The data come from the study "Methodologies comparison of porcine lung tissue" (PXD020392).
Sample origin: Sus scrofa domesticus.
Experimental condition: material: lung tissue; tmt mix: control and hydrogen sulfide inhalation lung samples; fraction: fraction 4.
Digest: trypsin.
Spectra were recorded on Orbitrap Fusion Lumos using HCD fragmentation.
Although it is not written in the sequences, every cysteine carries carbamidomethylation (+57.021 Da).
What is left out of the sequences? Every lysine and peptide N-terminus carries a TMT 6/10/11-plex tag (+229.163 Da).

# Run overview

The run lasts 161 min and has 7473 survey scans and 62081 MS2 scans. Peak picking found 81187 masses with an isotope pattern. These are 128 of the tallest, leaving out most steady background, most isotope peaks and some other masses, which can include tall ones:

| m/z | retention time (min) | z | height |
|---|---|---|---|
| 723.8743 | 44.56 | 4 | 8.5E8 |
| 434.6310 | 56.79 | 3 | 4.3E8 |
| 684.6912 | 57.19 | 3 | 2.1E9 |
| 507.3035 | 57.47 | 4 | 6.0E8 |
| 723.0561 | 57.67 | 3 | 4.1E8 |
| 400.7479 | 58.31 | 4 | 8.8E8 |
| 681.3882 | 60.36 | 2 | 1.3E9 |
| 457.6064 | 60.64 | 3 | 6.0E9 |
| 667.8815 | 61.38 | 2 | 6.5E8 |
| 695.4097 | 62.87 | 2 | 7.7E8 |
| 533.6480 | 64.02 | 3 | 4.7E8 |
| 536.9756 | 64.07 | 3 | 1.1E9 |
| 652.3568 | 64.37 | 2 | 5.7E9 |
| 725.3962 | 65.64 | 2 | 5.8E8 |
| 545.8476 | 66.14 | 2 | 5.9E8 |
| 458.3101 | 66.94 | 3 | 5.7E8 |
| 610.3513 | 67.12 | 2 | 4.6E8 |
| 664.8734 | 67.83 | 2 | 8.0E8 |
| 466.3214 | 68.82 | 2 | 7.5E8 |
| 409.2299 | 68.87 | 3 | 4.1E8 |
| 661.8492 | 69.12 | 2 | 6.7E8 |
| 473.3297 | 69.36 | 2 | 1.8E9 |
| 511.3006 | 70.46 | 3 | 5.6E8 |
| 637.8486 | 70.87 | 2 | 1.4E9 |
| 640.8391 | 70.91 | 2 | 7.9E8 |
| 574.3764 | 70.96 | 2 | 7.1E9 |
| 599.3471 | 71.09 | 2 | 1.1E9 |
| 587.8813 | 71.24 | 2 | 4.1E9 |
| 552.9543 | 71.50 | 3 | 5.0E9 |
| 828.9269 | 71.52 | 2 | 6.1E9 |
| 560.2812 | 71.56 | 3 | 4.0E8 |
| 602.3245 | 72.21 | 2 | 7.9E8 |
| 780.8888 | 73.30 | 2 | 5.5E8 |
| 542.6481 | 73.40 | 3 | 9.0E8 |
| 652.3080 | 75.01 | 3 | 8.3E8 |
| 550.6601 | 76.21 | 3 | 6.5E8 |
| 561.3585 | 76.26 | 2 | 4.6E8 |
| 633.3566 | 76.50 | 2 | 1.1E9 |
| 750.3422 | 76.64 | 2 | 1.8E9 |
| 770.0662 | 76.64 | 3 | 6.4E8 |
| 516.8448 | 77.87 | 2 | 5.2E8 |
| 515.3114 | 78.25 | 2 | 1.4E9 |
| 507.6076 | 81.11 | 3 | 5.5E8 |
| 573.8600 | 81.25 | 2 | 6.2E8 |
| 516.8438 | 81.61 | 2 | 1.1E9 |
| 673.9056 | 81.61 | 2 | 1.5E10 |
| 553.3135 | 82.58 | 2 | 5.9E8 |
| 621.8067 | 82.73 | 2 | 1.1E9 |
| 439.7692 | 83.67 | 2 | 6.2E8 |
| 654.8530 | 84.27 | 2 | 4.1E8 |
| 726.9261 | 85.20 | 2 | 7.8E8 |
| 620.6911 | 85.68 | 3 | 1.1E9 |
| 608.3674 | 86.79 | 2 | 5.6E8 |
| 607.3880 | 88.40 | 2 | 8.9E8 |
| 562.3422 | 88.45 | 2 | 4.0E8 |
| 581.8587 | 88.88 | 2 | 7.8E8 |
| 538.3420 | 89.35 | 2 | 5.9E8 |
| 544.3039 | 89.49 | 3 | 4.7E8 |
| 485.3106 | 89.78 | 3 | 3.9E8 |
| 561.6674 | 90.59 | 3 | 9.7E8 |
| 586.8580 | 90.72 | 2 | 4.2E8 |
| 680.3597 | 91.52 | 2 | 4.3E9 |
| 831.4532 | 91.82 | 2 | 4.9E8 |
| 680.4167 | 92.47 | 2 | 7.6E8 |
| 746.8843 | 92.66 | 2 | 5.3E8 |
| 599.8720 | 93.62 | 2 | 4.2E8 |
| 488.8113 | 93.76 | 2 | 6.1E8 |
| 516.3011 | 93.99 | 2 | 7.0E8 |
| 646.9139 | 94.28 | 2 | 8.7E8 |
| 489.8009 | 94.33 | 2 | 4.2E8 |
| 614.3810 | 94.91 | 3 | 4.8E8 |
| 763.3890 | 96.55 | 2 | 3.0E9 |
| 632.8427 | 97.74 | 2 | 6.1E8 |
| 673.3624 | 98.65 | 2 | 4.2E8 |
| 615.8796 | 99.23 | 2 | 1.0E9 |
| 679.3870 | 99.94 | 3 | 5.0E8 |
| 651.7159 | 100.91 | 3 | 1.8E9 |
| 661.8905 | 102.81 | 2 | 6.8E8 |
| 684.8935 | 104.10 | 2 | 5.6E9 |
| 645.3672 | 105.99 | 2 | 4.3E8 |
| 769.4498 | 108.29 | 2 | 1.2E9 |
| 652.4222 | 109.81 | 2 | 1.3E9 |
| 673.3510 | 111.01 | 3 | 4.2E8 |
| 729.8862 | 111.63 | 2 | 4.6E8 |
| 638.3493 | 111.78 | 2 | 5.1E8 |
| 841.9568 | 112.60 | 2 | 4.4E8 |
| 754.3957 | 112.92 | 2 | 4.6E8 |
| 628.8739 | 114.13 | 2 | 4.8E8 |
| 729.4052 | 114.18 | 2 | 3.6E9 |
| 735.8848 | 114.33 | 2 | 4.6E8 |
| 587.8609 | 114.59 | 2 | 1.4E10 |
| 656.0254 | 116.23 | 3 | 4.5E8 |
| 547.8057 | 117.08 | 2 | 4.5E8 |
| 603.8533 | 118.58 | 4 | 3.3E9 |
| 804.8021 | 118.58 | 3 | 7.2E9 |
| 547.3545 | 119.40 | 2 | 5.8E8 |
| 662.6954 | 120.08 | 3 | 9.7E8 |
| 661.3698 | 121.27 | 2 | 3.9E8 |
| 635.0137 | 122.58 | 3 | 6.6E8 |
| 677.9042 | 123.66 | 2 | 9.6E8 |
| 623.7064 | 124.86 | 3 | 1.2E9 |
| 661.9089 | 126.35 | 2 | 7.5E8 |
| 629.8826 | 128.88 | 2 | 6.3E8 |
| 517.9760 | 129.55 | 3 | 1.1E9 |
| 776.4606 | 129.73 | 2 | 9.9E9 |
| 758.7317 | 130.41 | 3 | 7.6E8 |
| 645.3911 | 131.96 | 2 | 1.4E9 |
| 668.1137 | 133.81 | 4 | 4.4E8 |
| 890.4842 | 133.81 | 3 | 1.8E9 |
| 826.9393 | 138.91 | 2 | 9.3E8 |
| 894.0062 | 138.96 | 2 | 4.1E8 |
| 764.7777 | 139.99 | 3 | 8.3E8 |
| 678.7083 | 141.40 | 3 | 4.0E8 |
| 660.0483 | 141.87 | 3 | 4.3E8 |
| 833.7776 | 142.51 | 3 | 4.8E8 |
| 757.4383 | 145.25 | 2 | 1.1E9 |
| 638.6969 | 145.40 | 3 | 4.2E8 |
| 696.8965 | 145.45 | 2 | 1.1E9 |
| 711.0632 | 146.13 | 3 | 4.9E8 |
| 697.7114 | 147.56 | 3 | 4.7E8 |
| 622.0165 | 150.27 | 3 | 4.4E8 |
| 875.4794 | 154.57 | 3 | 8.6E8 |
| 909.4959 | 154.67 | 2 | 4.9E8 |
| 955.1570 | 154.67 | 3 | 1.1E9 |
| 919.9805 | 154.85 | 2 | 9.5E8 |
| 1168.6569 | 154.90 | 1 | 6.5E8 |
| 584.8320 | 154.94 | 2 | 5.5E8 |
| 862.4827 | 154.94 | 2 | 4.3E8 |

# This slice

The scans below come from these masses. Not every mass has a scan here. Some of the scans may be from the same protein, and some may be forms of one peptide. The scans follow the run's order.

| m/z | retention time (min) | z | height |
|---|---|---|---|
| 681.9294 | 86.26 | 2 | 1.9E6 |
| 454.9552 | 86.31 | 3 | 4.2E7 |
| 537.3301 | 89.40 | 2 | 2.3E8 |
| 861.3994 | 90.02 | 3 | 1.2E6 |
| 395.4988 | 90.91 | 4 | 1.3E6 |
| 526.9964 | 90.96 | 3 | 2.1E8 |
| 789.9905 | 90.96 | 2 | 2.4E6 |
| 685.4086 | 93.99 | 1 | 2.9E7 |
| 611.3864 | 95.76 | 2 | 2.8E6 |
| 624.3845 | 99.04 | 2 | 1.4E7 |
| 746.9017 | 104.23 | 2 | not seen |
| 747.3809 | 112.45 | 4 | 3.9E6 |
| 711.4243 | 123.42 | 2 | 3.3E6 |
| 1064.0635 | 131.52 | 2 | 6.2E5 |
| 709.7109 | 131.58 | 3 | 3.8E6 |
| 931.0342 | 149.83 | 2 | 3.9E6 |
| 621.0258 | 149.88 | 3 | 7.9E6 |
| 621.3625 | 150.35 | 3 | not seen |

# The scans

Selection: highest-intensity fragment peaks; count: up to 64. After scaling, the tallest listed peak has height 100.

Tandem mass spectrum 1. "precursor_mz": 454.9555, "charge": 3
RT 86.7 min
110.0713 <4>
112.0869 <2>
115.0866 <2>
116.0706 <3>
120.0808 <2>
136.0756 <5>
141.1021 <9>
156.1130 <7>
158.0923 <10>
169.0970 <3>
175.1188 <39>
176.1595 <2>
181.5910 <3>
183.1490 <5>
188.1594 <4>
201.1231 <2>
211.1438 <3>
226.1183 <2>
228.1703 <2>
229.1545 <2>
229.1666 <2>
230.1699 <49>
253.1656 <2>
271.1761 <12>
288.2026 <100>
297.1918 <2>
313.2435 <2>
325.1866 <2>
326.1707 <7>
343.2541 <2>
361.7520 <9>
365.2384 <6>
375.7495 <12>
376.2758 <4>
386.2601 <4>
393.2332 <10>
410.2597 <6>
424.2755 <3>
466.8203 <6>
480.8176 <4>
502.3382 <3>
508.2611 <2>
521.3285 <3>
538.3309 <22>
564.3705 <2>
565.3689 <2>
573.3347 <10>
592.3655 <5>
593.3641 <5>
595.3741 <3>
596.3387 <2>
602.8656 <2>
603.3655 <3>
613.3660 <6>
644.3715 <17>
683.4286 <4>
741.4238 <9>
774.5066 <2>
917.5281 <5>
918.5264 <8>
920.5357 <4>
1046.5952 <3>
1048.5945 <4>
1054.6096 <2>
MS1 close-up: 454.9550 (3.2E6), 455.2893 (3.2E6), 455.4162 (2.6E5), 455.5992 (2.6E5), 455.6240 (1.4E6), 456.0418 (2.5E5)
Fragment annotation:
- y2, 288.2026
- cleaved tag, 230.1699
- y1, 175.1188
- b5++, 538.3309
- y2-NH3, 271.1761
- b2++, 375.7495
- b1, 393.2332
- y1-NH3, 158.0923
- int. PLD, 326.1707
- a1, 365.2384
- y5, 613.3660
- imm Y, 136.0756
- int. PL-CO, 183.1490
- int. KPLD, 683.4286
- b4++, 480.8176
- int. PL, 211.1438
- b3++, 424.2755
- y5-NH3, 596.3387
- imm R-NH3, 112.0869
ID: YKPLDLR [99%]
Source protein: Large ribosomal subunit protein uL29 (RPL35, Q29361)

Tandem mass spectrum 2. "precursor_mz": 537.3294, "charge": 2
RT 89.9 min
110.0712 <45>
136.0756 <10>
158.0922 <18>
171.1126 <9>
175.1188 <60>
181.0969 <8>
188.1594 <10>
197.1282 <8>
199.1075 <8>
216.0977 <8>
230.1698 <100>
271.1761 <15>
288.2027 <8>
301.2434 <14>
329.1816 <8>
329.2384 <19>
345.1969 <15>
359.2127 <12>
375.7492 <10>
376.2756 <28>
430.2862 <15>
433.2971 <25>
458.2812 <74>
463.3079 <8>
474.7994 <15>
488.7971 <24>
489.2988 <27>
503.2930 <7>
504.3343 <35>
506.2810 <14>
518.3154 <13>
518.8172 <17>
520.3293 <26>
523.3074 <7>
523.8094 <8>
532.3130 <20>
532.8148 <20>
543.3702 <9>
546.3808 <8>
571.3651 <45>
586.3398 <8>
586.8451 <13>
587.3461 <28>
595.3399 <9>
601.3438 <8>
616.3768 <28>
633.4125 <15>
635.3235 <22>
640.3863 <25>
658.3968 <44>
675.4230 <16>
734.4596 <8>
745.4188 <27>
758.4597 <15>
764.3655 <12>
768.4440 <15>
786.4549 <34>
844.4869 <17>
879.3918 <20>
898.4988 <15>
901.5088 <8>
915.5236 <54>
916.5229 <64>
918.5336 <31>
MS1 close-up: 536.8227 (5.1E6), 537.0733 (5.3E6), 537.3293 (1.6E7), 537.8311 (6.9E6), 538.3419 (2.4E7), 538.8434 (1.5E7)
Fragment annotation:
- cleaved tag, 230.1698
- b2, 458.2812
- y1, 175.1188
- b3, 571.3651
- b4, 658.3968
- b5, 786.4549
- y5, 616.3768
- y6, 745.4188
- b4-H2O, 640.3863
- b1, 329.2384
- y1-NH3, 158.0922
- a5, 758.4597
- a2, 430.2862
- y2-NH3, 271.1761
- b5-H2O, 768.4440
- a1, 301.2434
- a3, 543.3702
- int. LSQ, 329.1816
- y2, 288.2027
- y4, 503.2930
ID: VELSQLR [99%]
Source protein: Large ribosomal subunit protein uL29 (RPL35, Q29361)

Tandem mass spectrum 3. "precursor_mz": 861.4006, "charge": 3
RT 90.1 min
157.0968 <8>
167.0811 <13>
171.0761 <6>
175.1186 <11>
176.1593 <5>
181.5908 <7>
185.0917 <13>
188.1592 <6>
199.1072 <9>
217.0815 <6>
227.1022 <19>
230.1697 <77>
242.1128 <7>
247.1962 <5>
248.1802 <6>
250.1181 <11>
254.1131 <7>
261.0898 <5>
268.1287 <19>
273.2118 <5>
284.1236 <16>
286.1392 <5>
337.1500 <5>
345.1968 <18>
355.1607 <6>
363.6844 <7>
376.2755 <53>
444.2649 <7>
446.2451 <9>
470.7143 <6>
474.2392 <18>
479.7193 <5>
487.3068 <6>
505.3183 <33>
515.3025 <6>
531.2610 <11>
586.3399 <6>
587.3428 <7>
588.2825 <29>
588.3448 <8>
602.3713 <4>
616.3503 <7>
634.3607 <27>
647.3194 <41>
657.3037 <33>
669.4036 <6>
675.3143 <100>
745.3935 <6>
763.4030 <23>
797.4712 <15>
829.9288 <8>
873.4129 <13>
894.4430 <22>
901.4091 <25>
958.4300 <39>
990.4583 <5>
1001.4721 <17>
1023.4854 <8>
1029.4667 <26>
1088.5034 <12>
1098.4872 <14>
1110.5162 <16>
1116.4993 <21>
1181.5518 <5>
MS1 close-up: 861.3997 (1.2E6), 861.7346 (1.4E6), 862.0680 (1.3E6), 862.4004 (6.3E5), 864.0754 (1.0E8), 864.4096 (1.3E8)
Fragment annotation:
- b5, 675.3143
- cleaved tag, 230.1697
- y1, 376.2755
- a5, 647.3194
- b8, 958.4300
- b5-H2O, 657.3037
- y2, 505.3183
- b4, 588.2825
- y3, 634.3607
- b9, 1029.4667
- b7, 901.4091
- y4, 763.4030
- y5, 894.4430
- b10, 1116.4993
- int. PE, 227.1022
- int. PST-H2O, 268.1287
- b1, 345.1968
- b2, 474.2392
- a9, 1001.4721
- int. PEG, 284.1236
- y7, 1110.5162
- b10-H2O, 1098.4872
- int. SP, 185.0917
- int. SP-H2O, 167.0811
- a7, 873.4129
- a10, 1088.5034
- b3, 531.2610
- int. PE-CO, 199.1072
- a2, 446.2451
- int. SP-CO, 157.0968
- y6, 1023.4854
- y3-H2O, 616.3503
- int. GSP, 242.1128
- y2-H2O, 487.3068
- int. SE, 217.0815
- y4-H2O, 745.3935
- int. PEGA, 355.1607
- y8, 1181.5518
- int. PST, 286.1392
- int. EM, 261.0898
ID: DEGGSPEGASPSTASEMEEEK [99%]
Source protein: lysophospholipase (PNPLA6, A0A0B8S029)

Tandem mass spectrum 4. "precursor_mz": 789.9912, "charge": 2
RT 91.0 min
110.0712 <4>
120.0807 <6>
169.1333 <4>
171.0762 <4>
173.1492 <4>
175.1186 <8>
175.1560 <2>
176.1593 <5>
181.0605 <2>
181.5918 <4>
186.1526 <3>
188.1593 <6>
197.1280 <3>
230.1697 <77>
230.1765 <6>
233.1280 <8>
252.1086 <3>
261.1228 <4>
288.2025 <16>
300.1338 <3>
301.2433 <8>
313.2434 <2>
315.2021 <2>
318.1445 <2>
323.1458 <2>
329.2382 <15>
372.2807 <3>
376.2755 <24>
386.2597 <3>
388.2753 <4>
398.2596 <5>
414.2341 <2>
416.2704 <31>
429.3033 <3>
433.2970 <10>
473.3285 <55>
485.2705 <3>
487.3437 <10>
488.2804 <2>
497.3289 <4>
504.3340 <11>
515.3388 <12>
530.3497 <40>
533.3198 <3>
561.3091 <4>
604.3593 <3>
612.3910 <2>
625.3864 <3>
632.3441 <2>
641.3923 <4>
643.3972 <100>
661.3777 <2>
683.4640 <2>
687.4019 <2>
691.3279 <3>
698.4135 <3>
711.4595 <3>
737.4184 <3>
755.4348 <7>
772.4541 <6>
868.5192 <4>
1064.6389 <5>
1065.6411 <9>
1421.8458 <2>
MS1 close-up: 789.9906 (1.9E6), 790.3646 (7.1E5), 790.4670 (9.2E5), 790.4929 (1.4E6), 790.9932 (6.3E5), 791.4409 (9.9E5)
Fragment annotation:
- cleaved tag, 230.1697
- b2, 416.2704
- y1, 376.2755
- b1, 329.2382
- b3, 515.3388
- y3, 504.3340
- a3, 487.3437
- y2, 433.2970
- a1, 301.2433
- y6, 755.4348
- y9, 1064.6389
- b2-H2O, 398.2596
- a2, 388.2753
- imm H, 110.0712
- y4, 641.3923
- b3-H2O, 497.3289
- y7, 868.5192
- y5, 698.4135
- b5, 711.4595
- int. GGH, 252.1086
- b4, 612.3910
- int. GGHA, 323.1458
- a5, 683.4640
ID: VSVPVIGGHAGK [99%]
Source protein: Malate dehydrogenase, mitochondrial (MDH2, P00346)

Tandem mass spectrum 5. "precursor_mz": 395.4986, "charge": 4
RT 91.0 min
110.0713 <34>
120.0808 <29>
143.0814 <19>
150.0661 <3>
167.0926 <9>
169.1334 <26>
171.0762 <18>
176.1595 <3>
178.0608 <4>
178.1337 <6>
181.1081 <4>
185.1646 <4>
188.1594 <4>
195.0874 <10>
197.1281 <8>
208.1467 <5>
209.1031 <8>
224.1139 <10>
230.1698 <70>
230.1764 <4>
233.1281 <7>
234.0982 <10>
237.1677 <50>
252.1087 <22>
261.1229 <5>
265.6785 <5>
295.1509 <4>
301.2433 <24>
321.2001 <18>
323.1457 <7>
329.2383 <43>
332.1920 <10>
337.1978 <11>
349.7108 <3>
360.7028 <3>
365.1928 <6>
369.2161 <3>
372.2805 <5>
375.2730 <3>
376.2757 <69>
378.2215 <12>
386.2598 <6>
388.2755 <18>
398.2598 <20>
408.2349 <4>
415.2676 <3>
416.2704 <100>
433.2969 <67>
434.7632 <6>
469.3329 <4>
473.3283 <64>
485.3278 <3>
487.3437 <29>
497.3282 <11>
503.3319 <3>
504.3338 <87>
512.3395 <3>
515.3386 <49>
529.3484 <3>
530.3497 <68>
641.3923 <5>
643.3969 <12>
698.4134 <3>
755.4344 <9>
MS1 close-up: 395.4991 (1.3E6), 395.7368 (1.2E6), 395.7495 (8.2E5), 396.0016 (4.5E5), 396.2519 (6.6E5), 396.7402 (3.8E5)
Same neutral mass as scan 4, at another charge and at about the same time. Shared peaks include scan 4's b2, b3, y1, y2, y3, y4, y5 and y6.
Fragment annotation:
- b2, 416.2704
- y3, 504.3338
- cleaved tag, 230.1698
- y1, 376.2757
- y2, 433.2969
- b3, 515.3386
- b1, 329.2383
- imm H, 110.0713
- a3, 487.3437
- int. VP-CO, 169.1334
- a1, 301.2433
- int. GGH, 252.1087
- b2-H2O, 398.2598
- y4++, 321.2001
- a2, 388.2755
- y6++, 378.2215
- b3-H2O, 497.3282
- int. GH, 195.0874
- y6, 755.4344
- int. GH-CO, 167.0926
- int. VP, 197.1281
- int. HA, 209.1031
- int. GGHA, 323.1457
- int. IGGH, 365.1928
- y7++, 434.7632
- y4, 641.3923
- int. HA-CO, 181.1081
- y5++, 349.7108
- y5, 698.4134
ID: VSVPVIGGHAGK [99%]
Source protein: Malate dehydrogenase, mitochondrial (MDH2, P00346)

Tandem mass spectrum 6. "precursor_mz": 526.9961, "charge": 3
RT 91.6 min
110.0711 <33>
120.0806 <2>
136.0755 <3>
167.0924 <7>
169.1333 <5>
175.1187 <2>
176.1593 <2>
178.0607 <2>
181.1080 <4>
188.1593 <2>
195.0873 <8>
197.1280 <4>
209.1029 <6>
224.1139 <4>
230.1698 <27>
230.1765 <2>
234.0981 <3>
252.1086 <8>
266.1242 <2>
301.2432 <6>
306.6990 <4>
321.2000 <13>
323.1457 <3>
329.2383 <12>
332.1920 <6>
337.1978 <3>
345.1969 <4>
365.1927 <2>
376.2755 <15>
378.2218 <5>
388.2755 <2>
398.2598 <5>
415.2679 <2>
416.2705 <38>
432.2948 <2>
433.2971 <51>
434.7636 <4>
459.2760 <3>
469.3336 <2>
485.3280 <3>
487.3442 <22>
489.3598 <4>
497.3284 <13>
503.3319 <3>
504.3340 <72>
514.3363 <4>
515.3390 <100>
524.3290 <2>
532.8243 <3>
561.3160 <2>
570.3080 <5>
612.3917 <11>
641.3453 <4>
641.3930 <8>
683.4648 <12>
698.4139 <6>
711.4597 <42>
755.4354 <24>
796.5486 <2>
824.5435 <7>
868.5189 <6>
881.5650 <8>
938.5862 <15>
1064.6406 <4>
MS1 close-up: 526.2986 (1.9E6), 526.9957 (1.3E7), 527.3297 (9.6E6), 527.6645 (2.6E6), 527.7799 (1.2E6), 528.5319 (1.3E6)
The same neutral mass as scan 5, at another charge. Recurring here: that scan's y2, y3, y4, y4++, y5, y6, y6++ and y7++.
Fragment annotation:
- b3, 515.3390
- y3, 504.3340
- y2, 433.2971
- b5, 711.4597
- b2, 416.2705
- imm H, 110.0711
- cleaved tag, 230.1698
- y6, 755.4354
- a3, 487.3442
- y1, 376.2755
- b8, 938.5862
- b3-H2O, 497.3284
- y4++, 321.2000
- a5, 683.4648
- b1, 329.2383
- b4, 612.3917
- y4, 641.3930
- int. GGH, 252.1086
- b7, 881.5650
- int. GH, 195.0873
- b6, 824.5435
- int. GH-CO, 167.0924
- y7, 868.5189
- a1, 301.2432
- y5, 698.4139
- int. HA, 209.1029
- int. VP-CO, 169.1333
- y6++, 378.2218
- b2-H2O, 398.2598
- int. VP, 197.1280
- y7++, 434.7636
- int. HA-CO, 181.1080
- y9, 1064.6406
- y9++, 532.8243
- int. GGHA, 323.1457
- int. PVIGGH, 561.3160
- a2, 388.2755
- int. GHA, 266.1242
- a6, 796.5486
- int. IGGH, 365.1927
ID: VSVPVIGGHAGK [99%]
Source protein: Malate dehydrogenase, mitochondrial (MDH2, P00346)

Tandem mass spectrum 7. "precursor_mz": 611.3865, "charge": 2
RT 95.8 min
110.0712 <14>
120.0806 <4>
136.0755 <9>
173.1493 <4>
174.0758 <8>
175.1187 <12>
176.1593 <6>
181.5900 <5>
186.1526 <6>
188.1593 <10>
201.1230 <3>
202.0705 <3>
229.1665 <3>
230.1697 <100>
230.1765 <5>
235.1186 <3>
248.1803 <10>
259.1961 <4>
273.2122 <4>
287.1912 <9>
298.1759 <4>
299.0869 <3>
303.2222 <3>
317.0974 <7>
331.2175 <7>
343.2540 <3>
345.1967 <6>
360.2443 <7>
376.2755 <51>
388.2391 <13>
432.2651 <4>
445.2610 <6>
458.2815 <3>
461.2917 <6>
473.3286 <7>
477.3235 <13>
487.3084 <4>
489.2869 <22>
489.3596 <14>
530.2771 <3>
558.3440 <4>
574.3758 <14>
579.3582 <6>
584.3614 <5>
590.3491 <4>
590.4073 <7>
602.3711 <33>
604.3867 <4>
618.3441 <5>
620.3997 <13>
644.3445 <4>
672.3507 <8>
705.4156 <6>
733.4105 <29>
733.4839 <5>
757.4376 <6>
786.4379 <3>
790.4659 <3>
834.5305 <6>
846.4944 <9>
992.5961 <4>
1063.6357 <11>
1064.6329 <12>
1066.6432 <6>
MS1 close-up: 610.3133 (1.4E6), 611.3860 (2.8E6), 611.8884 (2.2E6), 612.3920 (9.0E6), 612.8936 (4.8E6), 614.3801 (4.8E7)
Fragment annotation:
- cleaved tag, 230.1697
- y1, 376.2755
- b4, 602.3711
- b5, 733.4105
- b3, 489.2869
- y2, 489.3596
- a4, 574.3758
- y3, 620.3997
- b2, 388.2391
- b6, 846.4944
- b1, 287.1912
- a2, 360.2443
- a3, 461.2917
- a5, 705.4156
- y5, 834.5305
- y4, 733.4839
- b4-H2O, 584.3614
- a1, 259.1961
ID: GTTLMIK [99%]
Source protein: Trafficking protein particle complex subunit 5 (TRAPPC5, A0A4X1VNE1)

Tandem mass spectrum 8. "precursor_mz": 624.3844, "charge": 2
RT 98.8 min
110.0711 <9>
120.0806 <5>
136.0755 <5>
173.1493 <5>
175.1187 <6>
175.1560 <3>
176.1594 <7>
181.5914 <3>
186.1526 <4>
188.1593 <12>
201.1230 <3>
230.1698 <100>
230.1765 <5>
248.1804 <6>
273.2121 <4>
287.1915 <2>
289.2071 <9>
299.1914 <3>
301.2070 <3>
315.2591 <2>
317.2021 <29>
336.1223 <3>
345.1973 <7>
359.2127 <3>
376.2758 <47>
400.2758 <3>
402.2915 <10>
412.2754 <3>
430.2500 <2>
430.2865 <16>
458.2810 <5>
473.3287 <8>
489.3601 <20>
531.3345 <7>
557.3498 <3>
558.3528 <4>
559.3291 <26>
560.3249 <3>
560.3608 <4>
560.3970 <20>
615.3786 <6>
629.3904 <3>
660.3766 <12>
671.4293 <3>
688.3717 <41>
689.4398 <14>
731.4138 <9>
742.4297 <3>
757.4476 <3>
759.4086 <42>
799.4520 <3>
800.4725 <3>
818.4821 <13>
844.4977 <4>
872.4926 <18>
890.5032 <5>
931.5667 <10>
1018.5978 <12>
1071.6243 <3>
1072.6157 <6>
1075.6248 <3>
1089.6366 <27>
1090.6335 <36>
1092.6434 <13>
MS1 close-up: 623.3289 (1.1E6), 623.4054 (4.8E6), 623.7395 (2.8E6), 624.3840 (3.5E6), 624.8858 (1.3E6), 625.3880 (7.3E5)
Fragment annotation:
- cleaved tag, 230.1698
- y1, 376.2758
- b5, 759.4086
- b4, 688.3717
- b1, 317.2021
- b3, 559.3291
- y2, 489.3601
- y3, 560.3970
- b6, 872.4926
- b2, 430.2865
- y4, 689.4398
- y5, 818.4821
- a4, 660.3766
- y6, 931.5667
- a2, 402.2915
- a1, 289.2071
- a5, 731.4138
- a3, 531.3345
- precursor-H2O++, 615.3786
- a6, 844.4977
- y4-H2O, 671.4293
- y5-H2O, 800.4725
- b2-H2O, 412.2754
ID: SLEEALK [99%]
Source protein: Transmembrane protein 214 (TMEM214, A0A8D1D404)

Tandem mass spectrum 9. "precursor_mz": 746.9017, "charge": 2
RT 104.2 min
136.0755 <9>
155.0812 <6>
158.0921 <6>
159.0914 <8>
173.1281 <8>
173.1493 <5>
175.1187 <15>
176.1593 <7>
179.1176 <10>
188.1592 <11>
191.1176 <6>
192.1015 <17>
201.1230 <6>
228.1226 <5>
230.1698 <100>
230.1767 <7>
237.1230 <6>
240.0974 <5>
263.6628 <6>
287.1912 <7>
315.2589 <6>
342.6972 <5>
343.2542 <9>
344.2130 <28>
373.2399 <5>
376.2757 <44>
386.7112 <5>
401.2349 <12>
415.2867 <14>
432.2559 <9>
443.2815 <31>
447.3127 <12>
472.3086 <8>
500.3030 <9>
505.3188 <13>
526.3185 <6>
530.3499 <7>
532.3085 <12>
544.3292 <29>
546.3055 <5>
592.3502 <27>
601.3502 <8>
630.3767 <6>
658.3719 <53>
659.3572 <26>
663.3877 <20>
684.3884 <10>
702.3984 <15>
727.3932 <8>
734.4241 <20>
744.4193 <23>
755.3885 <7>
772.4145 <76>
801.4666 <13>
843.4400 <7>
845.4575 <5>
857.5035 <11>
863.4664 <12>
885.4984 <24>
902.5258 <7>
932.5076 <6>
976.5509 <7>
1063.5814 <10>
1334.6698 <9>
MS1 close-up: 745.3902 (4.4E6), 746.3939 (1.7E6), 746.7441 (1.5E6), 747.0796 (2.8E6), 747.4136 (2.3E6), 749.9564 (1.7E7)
Fragment annotation:
- cleaved tag, 230.1698
- b5, 702.3984
- y1, 175.1187
- b6, 801.4666
- b2, 401.2349
- b5-H2O, 684.3884
- b3, 500.3030
- y4, 432.2559
- a3, 472.3086
- b4, 601.3502
- b1, 287.1912
- y1-NH3, 158.0921
- b7, 932.5076
- a2, 373.2399
ID: GNVTTVMETVGR [90%]
Source protein: Complex I assembly factor ACAD9, mitochondrial (ACAD9, A0A8D1U5F4)

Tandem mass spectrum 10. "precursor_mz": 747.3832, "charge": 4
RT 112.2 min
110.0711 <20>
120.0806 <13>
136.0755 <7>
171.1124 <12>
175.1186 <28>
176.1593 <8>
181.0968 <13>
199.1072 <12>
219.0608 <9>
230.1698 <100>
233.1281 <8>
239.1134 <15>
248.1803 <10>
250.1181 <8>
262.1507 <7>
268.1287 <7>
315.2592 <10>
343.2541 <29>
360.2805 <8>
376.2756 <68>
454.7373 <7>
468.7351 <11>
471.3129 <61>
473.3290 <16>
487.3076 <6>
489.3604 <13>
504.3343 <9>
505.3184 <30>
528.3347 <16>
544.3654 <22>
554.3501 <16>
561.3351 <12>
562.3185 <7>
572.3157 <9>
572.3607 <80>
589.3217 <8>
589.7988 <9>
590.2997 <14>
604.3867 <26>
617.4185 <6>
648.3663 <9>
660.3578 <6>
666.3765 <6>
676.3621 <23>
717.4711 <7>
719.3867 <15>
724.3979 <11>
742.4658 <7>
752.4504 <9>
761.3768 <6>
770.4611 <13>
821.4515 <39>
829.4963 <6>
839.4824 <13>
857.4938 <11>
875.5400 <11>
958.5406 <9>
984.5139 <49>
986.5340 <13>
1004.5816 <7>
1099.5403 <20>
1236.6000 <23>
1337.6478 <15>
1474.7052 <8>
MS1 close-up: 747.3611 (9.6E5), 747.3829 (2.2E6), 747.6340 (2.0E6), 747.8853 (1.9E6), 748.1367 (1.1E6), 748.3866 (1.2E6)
Fragment annotation:
- cleaved tag, 230.1698
- b3, 572.3607
- b2, 471.3129
- y8, 984.5139
- y7, 821.4515
- b1, 343.2541
- y1, 175.1186
- y10, 1236.6000
- a3, 544.3654
- imm H, 110.0711
- y9, 1099.5403
- b3-H2O, 554.3501
- y11, 1337.6478
- int. HT, 239.1134
- int. TP-H2O, 181.0968
- b6-H2O, 839.4824
- b7, 986.5340
- b5, 770.4611
- int. TP-CO, 171.1124
- y5, 561.3351
- int. TP, 199.1072
- b6, 857.4938
- y6, 724.3979
- a1, 315.2592
- a7, 958.5406
- b5-H2O, 752.4504
- y12, 1474.7052
- a5, 742.4658
- imm Y, 136.0755
- y2, 262.1507
- a6, 829.4963
ID: LQTPTSEPTLSQHTHDYPYSLVSR [99%]
Source protein: Transmembrane protein 214 (TMEM214, A0A8D1D404)

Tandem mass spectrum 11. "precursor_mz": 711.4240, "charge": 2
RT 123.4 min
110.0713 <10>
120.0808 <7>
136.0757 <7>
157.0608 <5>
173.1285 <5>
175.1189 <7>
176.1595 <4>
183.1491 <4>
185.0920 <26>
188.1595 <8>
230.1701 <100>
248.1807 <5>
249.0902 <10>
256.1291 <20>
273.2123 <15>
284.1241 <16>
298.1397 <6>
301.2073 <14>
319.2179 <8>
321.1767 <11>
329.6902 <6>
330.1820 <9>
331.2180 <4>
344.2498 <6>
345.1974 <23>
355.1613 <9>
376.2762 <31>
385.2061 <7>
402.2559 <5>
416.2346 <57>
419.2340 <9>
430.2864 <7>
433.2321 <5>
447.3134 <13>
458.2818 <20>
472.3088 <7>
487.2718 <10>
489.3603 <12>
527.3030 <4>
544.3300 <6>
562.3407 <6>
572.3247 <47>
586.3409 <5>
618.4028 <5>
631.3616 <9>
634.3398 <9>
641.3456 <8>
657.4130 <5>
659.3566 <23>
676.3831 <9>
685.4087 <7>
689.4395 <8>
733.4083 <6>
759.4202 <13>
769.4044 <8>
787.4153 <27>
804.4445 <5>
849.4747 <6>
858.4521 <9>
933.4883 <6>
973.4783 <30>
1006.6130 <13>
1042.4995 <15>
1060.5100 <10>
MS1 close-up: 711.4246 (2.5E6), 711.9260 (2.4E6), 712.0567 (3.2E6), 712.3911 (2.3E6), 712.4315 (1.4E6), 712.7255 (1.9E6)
Fragment annotation:
- cleaved tag, 230.1701
- b2, 416.2346
- y1, 376.2762
- b6-NH3, 787.4153
- a1, 273.2123
- b1, 301.2073
- y7, 1006.6130
- y2, 489.3603
- b3, 487.2718
- b4, 634.3398
- y4, 689.4395
- imm F, 120.0808
- b5, 733.4083
- b7, 933.4883
- y3, 618.4028
- b6, 804.4445
ID: AN(deam)AFVAELK [99%]
Source protein: Malate dehydrogenase, mitochondrial (MDH2, P00346)

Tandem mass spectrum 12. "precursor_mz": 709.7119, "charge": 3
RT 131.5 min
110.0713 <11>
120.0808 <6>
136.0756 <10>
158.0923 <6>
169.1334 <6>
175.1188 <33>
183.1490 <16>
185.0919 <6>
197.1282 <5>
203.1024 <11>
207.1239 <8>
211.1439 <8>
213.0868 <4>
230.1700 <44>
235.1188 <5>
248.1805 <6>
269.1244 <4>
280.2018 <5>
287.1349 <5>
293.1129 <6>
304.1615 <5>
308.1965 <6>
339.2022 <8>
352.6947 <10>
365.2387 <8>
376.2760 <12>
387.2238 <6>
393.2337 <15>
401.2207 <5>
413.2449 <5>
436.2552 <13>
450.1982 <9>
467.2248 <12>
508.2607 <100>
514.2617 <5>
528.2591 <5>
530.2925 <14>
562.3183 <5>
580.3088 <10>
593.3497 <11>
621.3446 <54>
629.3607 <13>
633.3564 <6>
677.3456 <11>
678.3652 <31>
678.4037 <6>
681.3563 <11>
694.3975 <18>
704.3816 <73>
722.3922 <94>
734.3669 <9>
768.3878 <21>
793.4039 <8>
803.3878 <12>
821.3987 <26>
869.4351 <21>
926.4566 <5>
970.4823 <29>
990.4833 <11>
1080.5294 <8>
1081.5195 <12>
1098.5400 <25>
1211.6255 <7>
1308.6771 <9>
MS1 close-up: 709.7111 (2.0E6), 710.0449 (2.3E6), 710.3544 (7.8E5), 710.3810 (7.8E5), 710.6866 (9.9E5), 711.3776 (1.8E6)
Fragment annotation:
- b2, 508.2607
- b4, 722.3922
- b4-H2O, 704.3816
- b3, 621.3446
- cleaved tag, 230.1700
- y1, 175.1188
- y8, 970.4823
- y9, 1098.5400
- y7, 869.4351
- y6, 768.3878
- a4, 694.3975
- int. PI-CO, 183.1490
- b1, 393.2337
- int. PPIQ, 436.2552
- y3, 467.2248
- y9-NH3, 1081.5195
- a3, 593.3497
- y5, 681.3563
- int. TT, 203.1024
- imm Y, 136.0756
- y4, 580.3088
- y3-NH3, 450.1982
- y11, 1308.6771
- y9-H2O, 1080.5294
- int. PI, 211.1439
- int. PIQ, 339.2022
- a1, 365.2387
- y10, 1211.6255
- int. PPI, 308.1965
- int. YE, 293.1129
- y1-NH3, 158.0923
- int. TT-H2O, 185.0919
- y2-NH3, 287.1349
- y2, 304.1615
ID: YDLTPPIQTTSTLYER [99%]
Source protein: Transmembrane protein 214 (TMEM214, A0A8D1D404)

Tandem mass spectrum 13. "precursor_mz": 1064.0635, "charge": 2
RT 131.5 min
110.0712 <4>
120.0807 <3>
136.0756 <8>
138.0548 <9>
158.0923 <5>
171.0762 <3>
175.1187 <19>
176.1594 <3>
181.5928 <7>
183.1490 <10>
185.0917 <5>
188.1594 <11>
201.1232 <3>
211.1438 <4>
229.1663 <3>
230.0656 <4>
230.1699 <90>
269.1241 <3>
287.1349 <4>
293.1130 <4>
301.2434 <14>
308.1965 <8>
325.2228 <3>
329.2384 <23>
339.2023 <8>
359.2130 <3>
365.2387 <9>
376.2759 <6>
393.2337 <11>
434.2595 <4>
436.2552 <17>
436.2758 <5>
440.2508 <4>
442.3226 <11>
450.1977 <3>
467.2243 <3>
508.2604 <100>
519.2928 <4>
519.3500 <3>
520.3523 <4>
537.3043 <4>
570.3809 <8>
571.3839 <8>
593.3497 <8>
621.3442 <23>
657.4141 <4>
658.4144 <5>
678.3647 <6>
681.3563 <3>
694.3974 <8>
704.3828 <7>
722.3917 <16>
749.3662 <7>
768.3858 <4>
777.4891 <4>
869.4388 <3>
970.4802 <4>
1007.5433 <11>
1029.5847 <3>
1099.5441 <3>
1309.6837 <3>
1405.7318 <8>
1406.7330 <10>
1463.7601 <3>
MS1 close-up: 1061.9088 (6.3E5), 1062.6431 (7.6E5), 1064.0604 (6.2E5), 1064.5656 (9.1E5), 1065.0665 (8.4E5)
The same neutral mass as scan 12, in a different charge state and at about the same time. Shared peaks include scan 12's b3, b4, y1, y3, y5, y6, y7 and y8.
Fragment annotation:
- b2, 508.2604
- cleaved tag, 230.1699
- b3, 621.3442
- y1, 175.1187
- int. PPIQ, 436.2552
- b4, 722.3917
- b1, 393.2337
- y12 iso1, 1406.7330
- a1, 365.2387
- int. PPI, 308.1965
- y12, 1405.7318
- int. PIQ, 339.2023
- imm Y, 136.0756
- a3, 593.3497
- a4, 694.3974
- b4-H2O, 704.3828
- y1-NH3, 158.0923
- int. PPIQT, 537.3043
- y8, 970.4802
- int. PIQT, 440.2508
- y2-NH3, 287.1349
- y6, 768.3858
- y7, 869.4388
- y3, 467.2243
- b7, 1029.5847
- y5, 681.3563
- y3-NH3, 450.1977
ID: YDLTPPIQTTSTLYER [99%]
Source protein: Transmembrane protein 214 (TMEM214, A0A8D1D404)

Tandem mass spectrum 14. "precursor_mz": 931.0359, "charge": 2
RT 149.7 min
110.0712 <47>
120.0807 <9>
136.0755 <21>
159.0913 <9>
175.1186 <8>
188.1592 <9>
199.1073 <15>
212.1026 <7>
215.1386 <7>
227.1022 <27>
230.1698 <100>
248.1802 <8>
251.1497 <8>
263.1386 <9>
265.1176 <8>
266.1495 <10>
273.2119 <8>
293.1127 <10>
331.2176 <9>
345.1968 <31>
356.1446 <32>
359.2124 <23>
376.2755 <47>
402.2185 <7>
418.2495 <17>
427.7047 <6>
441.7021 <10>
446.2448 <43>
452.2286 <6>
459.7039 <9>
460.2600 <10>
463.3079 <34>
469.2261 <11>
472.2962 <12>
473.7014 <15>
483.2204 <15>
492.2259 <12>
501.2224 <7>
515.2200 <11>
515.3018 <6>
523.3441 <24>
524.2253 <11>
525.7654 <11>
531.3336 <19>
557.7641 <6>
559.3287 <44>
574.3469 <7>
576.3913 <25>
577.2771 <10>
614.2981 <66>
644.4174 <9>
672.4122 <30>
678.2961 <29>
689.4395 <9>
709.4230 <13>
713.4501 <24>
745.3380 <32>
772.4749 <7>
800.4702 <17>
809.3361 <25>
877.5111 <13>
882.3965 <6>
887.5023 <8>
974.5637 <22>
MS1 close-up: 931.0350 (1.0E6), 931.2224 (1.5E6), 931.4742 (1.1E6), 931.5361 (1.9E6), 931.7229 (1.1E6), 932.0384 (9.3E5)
Fragment annotation:
- cleaved tag, 230.1698
- y1, 376.2755
- b3, 559.3287
- b2, 446.2448
- b1, 345.1968
- b4, 672.4122
- y2, 523.3441
- y6, 974.5637
- a3, 531.3336
- b5, 800.4702
- a2, 418.2495
- y3, 709.4230
- y5, 877.5111
- int. PPA, 266.1495
- imm W, 159.0913
- imm F, 120.0807
- a4, 644.4174
- b6, 887.5023
- a5, 772.4749
- int. PPAW, 452.2286
ID: DTLLQSPPAWFK [99%]
Source protein: Transmembrane protein 97 (A0A8D0XU27)

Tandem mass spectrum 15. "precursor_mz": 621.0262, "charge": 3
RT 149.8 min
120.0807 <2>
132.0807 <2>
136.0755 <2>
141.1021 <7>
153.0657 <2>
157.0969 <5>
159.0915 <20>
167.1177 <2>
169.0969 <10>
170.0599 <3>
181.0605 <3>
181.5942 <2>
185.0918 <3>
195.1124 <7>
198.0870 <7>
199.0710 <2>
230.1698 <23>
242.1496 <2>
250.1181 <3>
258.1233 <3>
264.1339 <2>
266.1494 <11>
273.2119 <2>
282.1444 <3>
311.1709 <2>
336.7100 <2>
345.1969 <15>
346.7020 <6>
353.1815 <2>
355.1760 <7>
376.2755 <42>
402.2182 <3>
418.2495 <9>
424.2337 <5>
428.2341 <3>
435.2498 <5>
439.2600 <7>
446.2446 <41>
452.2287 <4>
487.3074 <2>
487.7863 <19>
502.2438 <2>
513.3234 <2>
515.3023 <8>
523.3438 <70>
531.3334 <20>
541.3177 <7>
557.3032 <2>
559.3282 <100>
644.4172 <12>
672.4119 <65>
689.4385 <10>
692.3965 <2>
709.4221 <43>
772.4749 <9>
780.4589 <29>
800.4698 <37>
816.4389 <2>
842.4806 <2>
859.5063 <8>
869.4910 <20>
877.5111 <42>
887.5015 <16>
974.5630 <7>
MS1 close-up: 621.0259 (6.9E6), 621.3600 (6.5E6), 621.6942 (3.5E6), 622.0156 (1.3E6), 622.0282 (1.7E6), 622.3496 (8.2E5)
Same neutral mass as scan 14, in a different charge state and at about the same time. The peaks in common include scan 14's b4, b5, b6, y1, y2, y3, y5 and y6.
Fragment annotation:
- b3, 559.3282
- y2, 523.3438
- b4, 672.4119
- y3, 709.4221
- y1, 376.2755
- y5, 877.5111
- b2, 446.2446
- b5, 800.4698
- y4, 780.4589
- cleaved tag, 230.1698
- b6-H2O, 869.4910
- a3, 531.3334
- imm W, 159.0915
- y6++, 487.7863
- b6, 887.5015
- b1, 345.1969
- a4, 644.4172
- int. PPA, 266.1494
- int. PA, 169.0969
- a2, 418.2495
- a5, 772.4749
- a6, 859.5063
- int. PA-CO, 141.1021
- b3-H2O, 541.3177
- y6, 974.5630
- int. PAW, 355.1760
- y5++, 439.2600
- int. PP, 195.1124
- y3-NH3++, 346.7020
- int. SP-CO, 157.0969
- int. PPAW, 452.2287
- b2-H2O, 428.2341
- int. SP, 185.0918
- int. SPP, 282.1444
- int. AW, 258.1233
- int. PP-CO, 167.1177
- int. SPPA, 353.1815
- y3-NH3, 692.3965
- int. LQ, 242.1496
- imm F, 120.0807
- int. SPP-H2O, 264.1339
- int. PAWF, 502.2438
ID: DTLLQSPPAWFK [99%]
Source protein: Transmembrane protein 97 (A0A8D0XU27)

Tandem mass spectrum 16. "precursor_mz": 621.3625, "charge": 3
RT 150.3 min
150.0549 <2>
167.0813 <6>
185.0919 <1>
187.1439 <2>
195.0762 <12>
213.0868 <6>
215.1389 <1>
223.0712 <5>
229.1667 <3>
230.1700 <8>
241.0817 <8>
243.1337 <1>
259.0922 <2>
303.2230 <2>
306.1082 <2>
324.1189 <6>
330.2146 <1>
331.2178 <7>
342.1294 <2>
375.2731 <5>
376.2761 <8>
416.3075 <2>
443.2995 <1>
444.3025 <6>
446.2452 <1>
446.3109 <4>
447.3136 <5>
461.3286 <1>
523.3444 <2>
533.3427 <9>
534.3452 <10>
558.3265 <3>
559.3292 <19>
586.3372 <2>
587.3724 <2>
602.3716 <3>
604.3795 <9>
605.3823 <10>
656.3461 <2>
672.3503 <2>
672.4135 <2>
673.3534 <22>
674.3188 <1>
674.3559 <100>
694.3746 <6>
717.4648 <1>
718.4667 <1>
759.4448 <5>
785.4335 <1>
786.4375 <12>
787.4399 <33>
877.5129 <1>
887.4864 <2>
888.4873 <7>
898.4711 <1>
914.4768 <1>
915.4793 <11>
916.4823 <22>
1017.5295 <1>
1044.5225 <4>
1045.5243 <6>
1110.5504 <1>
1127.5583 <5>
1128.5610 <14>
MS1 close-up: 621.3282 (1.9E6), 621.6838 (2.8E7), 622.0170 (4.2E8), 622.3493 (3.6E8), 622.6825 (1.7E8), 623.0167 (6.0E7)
Fragment annotation:
- b3, 559.3292
- cleaved tag, 230.1700
- y1, 376.2761
- y2, 523.3444
- b4, 672.4135
- b2, 446.2452
- y5, 877.5129
ID: DTLLQSPPAWFK isolated at M+1 [65%] / TSSWPWARITAK [5%]
More than one sequence is compatible with the scan.
Source protein: Transmembrane protein 97 (A0A8D0XU27), if the peptide is right

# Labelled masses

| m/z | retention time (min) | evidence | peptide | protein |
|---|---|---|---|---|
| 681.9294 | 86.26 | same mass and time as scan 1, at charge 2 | YKPLDLR | RPL35 |
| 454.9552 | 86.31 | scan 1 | YKPLDLR | RPL35 |
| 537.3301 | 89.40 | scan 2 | VELSQLR | RPL35 |
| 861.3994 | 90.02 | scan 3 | DEGGSPEGASPSTASEMEEEK | PNPLA6 |
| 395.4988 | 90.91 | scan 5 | VSVPVIGGHAGK | MDH2 |
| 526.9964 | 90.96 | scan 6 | VSVPVIGGHAGK | MDH2 |
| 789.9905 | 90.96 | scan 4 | VSVPVIGGHAGK | MDH2 |
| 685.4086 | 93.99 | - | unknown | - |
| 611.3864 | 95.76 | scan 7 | GTTLMIK | TRAPPC5 |
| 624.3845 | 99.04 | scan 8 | SLEEALK | TMEM214 |
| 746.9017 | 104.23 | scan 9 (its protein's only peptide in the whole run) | GNVTTVMETVGR | ACAD9 (rests on one peptide) |
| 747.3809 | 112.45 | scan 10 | LQTPTSEPTLSQHTHDYPYSLVSR | TMEM214 |
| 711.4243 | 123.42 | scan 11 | AN(deam)AFVAELK | MDH2 |
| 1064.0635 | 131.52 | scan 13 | YDLTPPIQTTSTLYER | TMEM214 |
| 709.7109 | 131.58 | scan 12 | YDLTPPIQTTSTLYER | TMEM214 |
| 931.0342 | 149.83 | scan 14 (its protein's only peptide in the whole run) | DTLLQSPPAWFK | Transmembrane protein 97 (A0A8D0XU27) (rests on one peptide) |
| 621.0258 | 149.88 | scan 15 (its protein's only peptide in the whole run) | DTLLQSPPAWFK | Transmembrane protein 97 (A0A8D0XU27) (rests on one peptide) |
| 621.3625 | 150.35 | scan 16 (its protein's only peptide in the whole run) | DTLLQSPPAWFK isolated at M+1 (uncertain) | Transmembrane protein 97 (A0A8D0XU27), if the peptide is right (rests on one peptide) |

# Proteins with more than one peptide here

- Scans 1 and 2: 2 peptides of Large ribosomal subunit protein uL29 (RPL35, Q29361). These scans cover residues 26-32 and 78-84 of its 123 residues.
- Scans 4, 5, 6 and 11: 2 peptides of Malate dehydrogenase, mitochondrial (MDH2, P00346). These scans cover residues 177-185 and 192-203 of its 338 residues.
- Scans 8, 10, 12 and 13: 3 peptides of Transmembrane protein 214 (TMEM214, A0A8D1D404). These scans cover residues 45-60, 108-114 and 151-174 of its 775 residues.